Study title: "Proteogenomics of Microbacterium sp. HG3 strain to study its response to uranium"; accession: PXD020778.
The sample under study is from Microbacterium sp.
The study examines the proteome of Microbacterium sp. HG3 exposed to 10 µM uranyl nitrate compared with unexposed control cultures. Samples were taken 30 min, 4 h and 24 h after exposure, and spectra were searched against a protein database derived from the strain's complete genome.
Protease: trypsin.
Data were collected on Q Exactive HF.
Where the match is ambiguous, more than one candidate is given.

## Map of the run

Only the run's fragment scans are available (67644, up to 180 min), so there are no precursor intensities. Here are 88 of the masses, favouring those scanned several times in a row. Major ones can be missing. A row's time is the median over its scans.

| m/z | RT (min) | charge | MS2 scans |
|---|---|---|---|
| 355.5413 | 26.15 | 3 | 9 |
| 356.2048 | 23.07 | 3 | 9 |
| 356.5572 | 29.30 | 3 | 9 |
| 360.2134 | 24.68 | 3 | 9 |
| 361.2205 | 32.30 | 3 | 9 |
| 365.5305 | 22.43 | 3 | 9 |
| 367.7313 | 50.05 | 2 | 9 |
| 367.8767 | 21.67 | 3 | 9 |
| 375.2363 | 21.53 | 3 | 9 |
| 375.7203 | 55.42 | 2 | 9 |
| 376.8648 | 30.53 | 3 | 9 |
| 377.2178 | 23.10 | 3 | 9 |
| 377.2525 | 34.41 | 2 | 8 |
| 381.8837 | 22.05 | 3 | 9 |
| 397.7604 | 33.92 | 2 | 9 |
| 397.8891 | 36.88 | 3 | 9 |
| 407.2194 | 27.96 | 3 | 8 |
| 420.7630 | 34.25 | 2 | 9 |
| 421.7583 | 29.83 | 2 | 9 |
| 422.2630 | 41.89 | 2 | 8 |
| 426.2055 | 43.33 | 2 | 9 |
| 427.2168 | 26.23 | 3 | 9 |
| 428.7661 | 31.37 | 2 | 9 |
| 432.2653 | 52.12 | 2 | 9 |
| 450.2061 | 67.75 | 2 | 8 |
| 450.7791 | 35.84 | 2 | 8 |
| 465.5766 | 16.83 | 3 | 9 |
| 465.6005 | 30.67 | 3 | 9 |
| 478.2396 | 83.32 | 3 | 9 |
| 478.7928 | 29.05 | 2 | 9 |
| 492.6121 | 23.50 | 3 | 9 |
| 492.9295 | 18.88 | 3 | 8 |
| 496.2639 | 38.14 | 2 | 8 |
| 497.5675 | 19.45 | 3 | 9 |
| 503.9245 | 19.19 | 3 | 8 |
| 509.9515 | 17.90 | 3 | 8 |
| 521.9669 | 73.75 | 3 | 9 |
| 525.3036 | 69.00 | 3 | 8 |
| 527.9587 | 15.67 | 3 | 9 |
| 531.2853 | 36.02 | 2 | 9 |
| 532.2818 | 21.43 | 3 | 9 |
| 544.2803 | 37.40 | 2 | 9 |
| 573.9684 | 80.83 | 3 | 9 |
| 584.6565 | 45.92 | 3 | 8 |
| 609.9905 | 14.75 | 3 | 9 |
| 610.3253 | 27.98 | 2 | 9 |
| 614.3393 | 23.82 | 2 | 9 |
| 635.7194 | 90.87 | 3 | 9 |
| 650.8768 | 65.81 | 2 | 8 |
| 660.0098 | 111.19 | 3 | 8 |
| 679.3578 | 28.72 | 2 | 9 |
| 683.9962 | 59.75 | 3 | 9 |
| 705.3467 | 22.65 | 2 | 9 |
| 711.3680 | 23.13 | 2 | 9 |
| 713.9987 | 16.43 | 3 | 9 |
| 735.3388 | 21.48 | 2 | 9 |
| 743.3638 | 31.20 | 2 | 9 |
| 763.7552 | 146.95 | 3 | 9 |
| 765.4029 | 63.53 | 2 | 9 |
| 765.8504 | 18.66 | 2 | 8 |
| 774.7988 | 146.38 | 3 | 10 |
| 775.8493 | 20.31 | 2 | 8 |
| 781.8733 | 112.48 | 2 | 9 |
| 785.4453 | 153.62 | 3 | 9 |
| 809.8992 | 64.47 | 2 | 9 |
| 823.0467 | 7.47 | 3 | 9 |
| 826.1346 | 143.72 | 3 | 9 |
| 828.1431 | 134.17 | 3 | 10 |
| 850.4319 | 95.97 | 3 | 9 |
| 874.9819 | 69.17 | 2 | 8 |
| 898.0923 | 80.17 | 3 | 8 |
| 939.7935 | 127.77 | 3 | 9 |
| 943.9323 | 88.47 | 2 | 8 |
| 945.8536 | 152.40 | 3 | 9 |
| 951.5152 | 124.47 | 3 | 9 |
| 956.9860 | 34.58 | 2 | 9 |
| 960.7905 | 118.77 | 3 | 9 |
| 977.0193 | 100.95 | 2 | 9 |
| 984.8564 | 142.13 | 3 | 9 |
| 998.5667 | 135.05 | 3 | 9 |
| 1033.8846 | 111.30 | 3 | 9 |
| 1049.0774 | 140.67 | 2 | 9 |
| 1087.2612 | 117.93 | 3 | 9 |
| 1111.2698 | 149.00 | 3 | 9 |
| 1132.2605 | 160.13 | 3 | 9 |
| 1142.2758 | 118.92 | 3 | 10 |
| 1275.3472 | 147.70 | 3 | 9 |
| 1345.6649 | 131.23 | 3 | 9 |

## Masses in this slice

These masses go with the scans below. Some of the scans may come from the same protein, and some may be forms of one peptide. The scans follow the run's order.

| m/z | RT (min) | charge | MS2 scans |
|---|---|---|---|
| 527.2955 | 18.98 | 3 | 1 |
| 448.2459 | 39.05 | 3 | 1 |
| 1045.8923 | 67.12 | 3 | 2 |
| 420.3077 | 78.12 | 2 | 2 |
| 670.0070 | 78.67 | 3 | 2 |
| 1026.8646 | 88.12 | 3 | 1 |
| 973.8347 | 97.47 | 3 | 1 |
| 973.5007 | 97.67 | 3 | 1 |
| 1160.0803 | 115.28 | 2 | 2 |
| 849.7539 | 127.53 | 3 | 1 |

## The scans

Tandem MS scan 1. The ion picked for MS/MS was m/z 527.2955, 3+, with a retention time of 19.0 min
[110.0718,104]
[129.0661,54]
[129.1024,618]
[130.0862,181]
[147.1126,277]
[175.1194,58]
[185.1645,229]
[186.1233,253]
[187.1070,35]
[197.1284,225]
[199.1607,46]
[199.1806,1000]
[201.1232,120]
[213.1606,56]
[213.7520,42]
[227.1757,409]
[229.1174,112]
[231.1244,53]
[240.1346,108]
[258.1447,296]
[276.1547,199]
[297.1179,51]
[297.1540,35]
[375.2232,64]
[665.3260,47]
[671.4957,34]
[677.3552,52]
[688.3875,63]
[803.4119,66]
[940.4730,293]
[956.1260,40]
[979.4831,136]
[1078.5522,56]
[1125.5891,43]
Leading candidate: ILVEGKHDAELVEK
Match confidence: almost certain, 99%
Competing matches: none found
Marked peaks: 110.07 -> imm. H; 129.10 -> y1-H2O+; 130.09 -> y1-NH3+; 147.11 -> y1+; 185.16 -> int. LV-CO; 186.12 -> int. GK; 199.18 -> a2+; 201.12 -> int. VE-CO; 213.16 -> int. LV; 227.18 -> b2+; 229.12 -> int. VE; 258.14 -> y2-H2O+; 276.15 -> y2+; 375.22 -> y3+; 677.36 -> y12++; 688.39 -> y6+; 803.41 -> y7+; 940.47 -> y8+; 1125.59 -> y10+

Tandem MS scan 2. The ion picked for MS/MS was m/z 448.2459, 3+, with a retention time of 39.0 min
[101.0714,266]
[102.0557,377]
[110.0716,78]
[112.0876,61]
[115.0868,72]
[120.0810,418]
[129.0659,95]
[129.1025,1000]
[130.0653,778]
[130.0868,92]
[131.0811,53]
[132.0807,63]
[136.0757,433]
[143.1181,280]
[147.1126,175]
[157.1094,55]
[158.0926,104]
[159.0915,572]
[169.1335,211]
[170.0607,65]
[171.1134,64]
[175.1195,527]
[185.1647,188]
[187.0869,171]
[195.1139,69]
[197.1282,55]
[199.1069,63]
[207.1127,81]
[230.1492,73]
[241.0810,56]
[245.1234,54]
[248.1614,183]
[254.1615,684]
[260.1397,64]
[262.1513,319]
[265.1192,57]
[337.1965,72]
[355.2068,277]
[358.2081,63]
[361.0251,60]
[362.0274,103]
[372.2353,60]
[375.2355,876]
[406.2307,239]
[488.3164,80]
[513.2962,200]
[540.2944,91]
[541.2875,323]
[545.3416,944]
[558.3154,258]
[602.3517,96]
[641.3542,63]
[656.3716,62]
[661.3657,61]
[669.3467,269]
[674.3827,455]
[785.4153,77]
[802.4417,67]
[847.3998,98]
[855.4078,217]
Leading candidate: RPTWQEGILSR
Match confidence: almost certain, 99%
Competing matches: none found
Marked peaks: 101.07 -> imm. Q; 102.06 -> imm. E; 112.09 -> imm. R-NH3; 143.12 -> int. GI-CO; 157.11 -> y1-H2O+; 158.09 -> y1-NH3+; 159.09 -> imm. W; 171.11 -> int. GI; 175.12 -> y1+; 199.11 -> int. PT; 245.12 -> y2-NH3+; 254.16 -> b2+; 262.15 -> y2+; 337.20 -> b3-H2O+; 355.21 -> b3+; 358.21 -> y3-NH3+; 375.24 -> y3+; 488.32 -> y4+; 513.30 -> a4+; 541.29 -> b4+; 545.34 -> y5+; 641.35 -> a5+; 656.37 -> y6-H2O+; 669.35 -> b5+; 674.38 -> y6+; 785.42 -> y7-NH3+; 802.44 -> y7+; 855.41 -> b7+

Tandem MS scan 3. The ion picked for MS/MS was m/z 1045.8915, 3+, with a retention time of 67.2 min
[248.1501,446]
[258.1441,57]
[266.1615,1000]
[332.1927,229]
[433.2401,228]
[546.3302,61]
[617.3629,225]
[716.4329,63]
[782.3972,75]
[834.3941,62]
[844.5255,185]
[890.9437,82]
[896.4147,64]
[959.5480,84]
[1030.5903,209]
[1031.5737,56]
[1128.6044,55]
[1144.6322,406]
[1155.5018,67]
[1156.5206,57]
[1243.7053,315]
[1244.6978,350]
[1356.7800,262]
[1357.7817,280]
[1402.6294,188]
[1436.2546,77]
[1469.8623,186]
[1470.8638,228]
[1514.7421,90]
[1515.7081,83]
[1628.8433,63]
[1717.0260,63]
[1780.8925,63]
Leading candidate: HKPTFANHIDSGDFVIIVNADKVALTGQK
Match confidence: highly likely, 90%
Competing matches: none found
Marked peaks: 248.15 -> b2-H2O+; 258.14 -> y2-NH3+; 266.16 -> b2+; 332.19 -> y3+; 433.24 -> y4+; 546.33 -> y5+; 617.36 -> y6+; 716.43 -> y7+; 844.53 -> y8+; 959.55 -> y9+; 1030.59 -> y10+; 1144.63 -> y11+; 1243.71 -> y12+; 1244.70 -> y12+ M+1; 1356.78 -> y13+; 1357.78 -> y13+ M+1; 1469.86 -> y14+; 1470.86 -> y14+ M+1

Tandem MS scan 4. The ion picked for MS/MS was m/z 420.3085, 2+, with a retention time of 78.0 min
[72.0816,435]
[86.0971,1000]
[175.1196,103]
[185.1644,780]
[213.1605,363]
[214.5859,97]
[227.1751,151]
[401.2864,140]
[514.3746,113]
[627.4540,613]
Leading candidate: LVLLLLR
Match confidence: more likely than not, 65%
Competing matches: LVLLIIR, less likely, 30%
I/L variants: identical fragment masses.
Marked peaks, assuming the first: 72.08 -> imm. V; 86.10 -> imm. L/I; 175.12 -> y1+; 185.16 -> a2+; 213.16 -> b2+; 227.18 -> int. LL; 401.29 -> y3+; 514.37 -> y4+; 627.45 -> y5+

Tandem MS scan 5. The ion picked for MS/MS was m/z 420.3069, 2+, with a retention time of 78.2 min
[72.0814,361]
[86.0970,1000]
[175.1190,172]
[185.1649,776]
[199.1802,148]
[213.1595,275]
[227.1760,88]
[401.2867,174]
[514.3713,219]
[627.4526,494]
Leading candidate: LVLLLLR
Match confidence: more likely than not, 65%
Competing matches: LVLLIIR, less likely, 30%
I/L variants: identical fragment masses.
Marked peaks, assuming the first: 72.08 -> imm. V; 86.10 -> imm. L/I; 175.12 -> y1+; 185.16 -> a2+; 199.18 -> int. LL-CO; 213.16 -> b2+; 227.18 -> int. LL; 401.29 -> y3+; 514.37 -> y4+; 627.45 -> y5+

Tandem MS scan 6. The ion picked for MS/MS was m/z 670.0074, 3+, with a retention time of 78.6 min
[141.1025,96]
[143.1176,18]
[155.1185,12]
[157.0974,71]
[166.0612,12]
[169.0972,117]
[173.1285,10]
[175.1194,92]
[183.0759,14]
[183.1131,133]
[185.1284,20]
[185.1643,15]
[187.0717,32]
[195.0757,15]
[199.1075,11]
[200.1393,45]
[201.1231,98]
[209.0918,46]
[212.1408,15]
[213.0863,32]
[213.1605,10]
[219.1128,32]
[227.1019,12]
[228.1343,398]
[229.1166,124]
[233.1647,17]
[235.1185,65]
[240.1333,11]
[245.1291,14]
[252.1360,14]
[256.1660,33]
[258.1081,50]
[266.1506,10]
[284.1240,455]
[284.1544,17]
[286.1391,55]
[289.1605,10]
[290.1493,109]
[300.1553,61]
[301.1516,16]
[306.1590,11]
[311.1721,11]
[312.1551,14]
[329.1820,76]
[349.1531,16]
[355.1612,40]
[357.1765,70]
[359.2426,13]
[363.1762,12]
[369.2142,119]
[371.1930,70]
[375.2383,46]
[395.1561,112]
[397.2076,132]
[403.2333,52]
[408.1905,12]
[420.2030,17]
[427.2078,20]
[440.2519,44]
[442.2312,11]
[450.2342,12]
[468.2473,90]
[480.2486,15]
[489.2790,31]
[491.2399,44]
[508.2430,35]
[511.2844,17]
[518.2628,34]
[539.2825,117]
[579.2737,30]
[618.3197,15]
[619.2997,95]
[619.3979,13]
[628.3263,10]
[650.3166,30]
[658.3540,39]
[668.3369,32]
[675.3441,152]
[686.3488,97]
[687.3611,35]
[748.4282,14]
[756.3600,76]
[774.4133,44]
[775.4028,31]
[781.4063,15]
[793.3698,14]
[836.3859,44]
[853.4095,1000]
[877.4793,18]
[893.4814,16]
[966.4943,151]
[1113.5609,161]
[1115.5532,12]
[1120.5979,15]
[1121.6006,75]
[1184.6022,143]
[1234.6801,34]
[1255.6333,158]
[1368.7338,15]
Leading candidate: AGVEPADIAAFIPHQANMR
Match confidence: almost certain, 99%
Competing matches: none found
Marked peaks: 141.10 -> int. PA-CO; 157.10 -> int. GV; 169.10 -> int. PA; 175.12 -> y1+; 185.13 -> int. IA; 187.07 -> int. AD; 199.11 -> int. EP-CO; 200.14 -> a3+; 201.12 -> int. VE-CO; 209.09 -> int. EP-H2O; 219.11 -> int. AF; 227.10 -> int. EP; 228.13 -> b3+; 229.12 -> int. VE; 235.12 -> int. PH; 256.17 -> int. IAA; 284.12 -> int. PAD; 286.14 -> int. GVE; 290.15 -> int. AAF; 300.16 -> int. ADI; 306.16 -> y2+; 329.18 -> a4+; 357.18 -> b4+; 363.18 -> int. PHQ; 371.19 -> int. ADIA; 397.21 -> int. VEPA; 403.23 -> int. IAAF; 420.20 -> y3+; 427.21 -> y7++; 468.25 -> int. PADIA; 491.24 -> y4+; 539.28 -> int. PADIAA; 619.30 -> y5+; 628.33 -> y11++; 686.35 -> b14-H2O++; 756.36 -> y6+; 836.39 -> y7-NH3+; 853.41 -> y7+; 966.49 -> y8+; 1113.56 -> y9+; 1184.60 -> y10+; 1255.63 -> y11+; 1368.73 -> y12+

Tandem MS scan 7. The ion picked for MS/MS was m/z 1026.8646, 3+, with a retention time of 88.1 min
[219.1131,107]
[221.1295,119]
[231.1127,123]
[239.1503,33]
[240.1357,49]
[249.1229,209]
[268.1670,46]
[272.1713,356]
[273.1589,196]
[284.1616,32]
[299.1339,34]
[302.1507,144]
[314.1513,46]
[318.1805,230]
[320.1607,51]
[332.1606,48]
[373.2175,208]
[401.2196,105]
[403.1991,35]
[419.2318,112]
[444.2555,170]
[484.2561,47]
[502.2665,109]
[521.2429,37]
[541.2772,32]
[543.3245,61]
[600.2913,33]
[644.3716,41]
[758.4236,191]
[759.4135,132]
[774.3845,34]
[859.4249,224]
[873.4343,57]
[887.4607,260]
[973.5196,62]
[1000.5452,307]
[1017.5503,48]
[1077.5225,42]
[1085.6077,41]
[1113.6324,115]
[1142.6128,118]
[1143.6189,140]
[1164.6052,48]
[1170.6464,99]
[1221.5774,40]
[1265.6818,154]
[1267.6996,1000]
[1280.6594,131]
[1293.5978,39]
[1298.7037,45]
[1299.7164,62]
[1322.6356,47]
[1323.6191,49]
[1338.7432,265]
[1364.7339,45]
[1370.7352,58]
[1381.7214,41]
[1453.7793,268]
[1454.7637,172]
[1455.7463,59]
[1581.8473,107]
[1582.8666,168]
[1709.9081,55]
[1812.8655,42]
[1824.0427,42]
Leading candidate: VAFTTGGTGFTTDLQKDAPGLLENTVATPR
Match confidence: almost certain, 99%
Competing matches: none found
Marked peaks: 219.11 -> int. AF; 221.13 -> int. FT-CO; 231.11 -> int. FT-H2O; 249.12 -> int. FT; 268.17 -> int. PGL; 272.17 -> y2+; 302.15 -> int. AFT-H2O; 318.18 -> b3+; 320.16 -> int. AFT; 373.22 -> y3+; 401.22 -> b4-H2O+; 419.23 -> b4+; 444.26 -> y4+; 502.27 -> b5-H2O+; 543.32 -> y5+; 644.37 -> y6+; 758.42 -> y7+; 774.38 -> b9-H2O+; 887.46 -> y8+; 1000.55 -> y9+; 1113.63 -> y10+; 1170.65 -> y11+; 1267.70 -> y12+; 1338.74 -> y13+; 1453.78 -> y14+; 1454.76 -> y28++; 1581.85 -> y15+; 1709.91 -> y16+

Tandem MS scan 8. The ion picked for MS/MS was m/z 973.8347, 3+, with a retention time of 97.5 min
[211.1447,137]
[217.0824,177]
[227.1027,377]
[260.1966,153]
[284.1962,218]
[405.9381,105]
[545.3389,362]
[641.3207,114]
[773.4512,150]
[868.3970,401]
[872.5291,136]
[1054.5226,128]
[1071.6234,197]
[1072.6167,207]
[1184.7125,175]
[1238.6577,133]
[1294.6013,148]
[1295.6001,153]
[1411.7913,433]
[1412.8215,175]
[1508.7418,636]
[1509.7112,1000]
Leading candidate: TDRYFNAPLSEVDPEIAQVLDRELK with an M+1 precursor
Match confidence: more likely than not, 70%
Competing matches: TDRYFNAPLSEVDPEIAQ(deam)VLDRELK, less likely, 20%
The extra dalton could be deamidation or an isotope peak.
Marked peaks, assuming the first: 217.08 -> b2+; 260.20 -> y2+; 545.34 -> y4+; 773.45 -> y6+; 868.40 -> b7+; 872.53 -> y7+; 1071.62 -> y9+; 1184.71 -> y10+; 1294.60 -> b11+; 1295.60 -> b11+ M+1

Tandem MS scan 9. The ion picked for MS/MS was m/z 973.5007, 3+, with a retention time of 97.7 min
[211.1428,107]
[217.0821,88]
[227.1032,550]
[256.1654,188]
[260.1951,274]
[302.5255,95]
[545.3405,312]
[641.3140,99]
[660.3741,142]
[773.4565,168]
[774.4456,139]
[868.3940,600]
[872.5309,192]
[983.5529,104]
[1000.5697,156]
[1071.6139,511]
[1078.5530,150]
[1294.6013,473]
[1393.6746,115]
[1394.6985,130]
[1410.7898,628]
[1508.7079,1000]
Leading candidate: TDRYFNAPLSEVDPEIAQVLDRELK
Match confidence: almost certain, 99%
Competing matches: none found
Marked peaks: 211.14 -> int. PL; 217.08 -> b2+; 227.10 -> int. PE; 260.20 -> y2+; 545.34 -> y4+; 641.31 -> int. PLSEVD; 660.37 -> y5+; 773.46 -> y6+; 868.39 -> b7+; 872.53 -> y7+; 983.55 -> y8-NH3+; 1000.57 -> y8+; 1071.61 -> y9+; 1078.55 -> b9+; 1294.60 -> b11+; 1393.67 -> b12+; 1410.79 -> y12+; 1508.71 -> b13+

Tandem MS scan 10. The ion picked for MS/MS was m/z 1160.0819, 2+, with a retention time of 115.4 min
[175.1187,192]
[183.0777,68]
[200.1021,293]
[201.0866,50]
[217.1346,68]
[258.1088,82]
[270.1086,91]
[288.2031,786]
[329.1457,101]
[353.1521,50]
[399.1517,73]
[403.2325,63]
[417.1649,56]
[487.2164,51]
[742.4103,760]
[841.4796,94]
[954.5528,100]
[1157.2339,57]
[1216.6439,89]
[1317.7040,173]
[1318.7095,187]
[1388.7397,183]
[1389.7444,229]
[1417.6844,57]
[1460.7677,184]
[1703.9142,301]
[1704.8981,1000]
Leading candidate: AQESAEPFAATFDLVPEIDIR
Match confidence: almost certain, 99%
Competing matches: none found
Marked peaks: 175.12 -> y1+; 183.08 -> b2-NH3+; 200.10 -> b2+; 201.09 -> int. AE; 258.11 -> int. QE; 288.20 -> y2+; 329.15 -> b3+; 399.15 -> b4-NH3+; 403.23 -> y3+; 417.16 -> int. ESAE; 487.22 -> b5+; 742.41 -> y6+; 841.48 -> y7+; 954.55 -> y8+; 1216.64 -> y10+; 1317.70 -> y11+; 1318.71 -> y11+ M+1; 1388.74 -> y12+; 1389.74 -> y12+ M+1; 1703.91 -> y15+

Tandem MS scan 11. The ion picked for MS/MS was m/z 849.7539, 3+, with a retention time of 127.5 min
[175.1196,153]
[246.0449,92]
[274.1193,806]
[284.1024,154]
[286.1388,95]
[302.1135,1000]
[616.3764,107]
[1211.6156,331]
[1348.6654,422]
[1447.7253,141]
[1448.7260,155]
Leading candidate: DWLTEAGVEVVHADFFDTLQVR
Match confidence: highly likely, 90%
Competing matches: none found
Marked peaks: 175.12 -> y1+; 274.12 -> a2+; 284.10 -> b2-H2O+; 286.14 -> int. GVE; 302.11 -> b2+; 616.38 -> y5+; 1211.62 -> y10+; 1348.67 -> y11+; 1447.73 -> y12+; 1448.73 -> y12+ M+1

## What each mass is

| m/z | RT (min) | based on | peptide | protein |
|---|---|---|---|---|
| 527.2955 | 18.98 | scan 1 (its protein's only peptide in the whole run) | ILVEGKHDAELVEK | DUF3097 domain-containing protein (A0AAD3X494) (rests on one peptide) |
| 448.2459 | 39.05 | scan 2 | RPTWQEGILSR | - |
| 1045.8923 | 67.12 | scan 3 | HKPTFANHIDSGDFVIIVNADKVALTGQK | - |
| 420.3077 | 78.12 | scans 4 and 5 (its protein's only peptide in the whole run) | LVLLLLR (I or L uncertain) | Sensor-like histidine kinase SenX3 (A0A4Y4B1J4) (rests on one peptide) |
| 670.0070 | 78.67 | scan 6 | AGVEPADIAAFIPHQANMR | - |
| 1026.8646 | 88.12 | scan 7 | VAFTTGGTGFTTDLQKDAPGLLENTVATPR | - |
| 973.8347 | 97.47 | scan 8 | TDRYFNAPLSEVDPEIAQVLDRELK with an M+1 precursor (uncertain) | - |
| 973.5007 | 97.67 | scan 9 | TDRYFNAPLSEVDPEIAQVLDRELK | - |
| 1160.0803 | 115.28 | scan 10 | AQESAEPFAATFDLVPEIDIR | - |
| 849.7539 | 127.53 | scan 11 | DWLTEAGVEVVHADFFDTLQVR | - |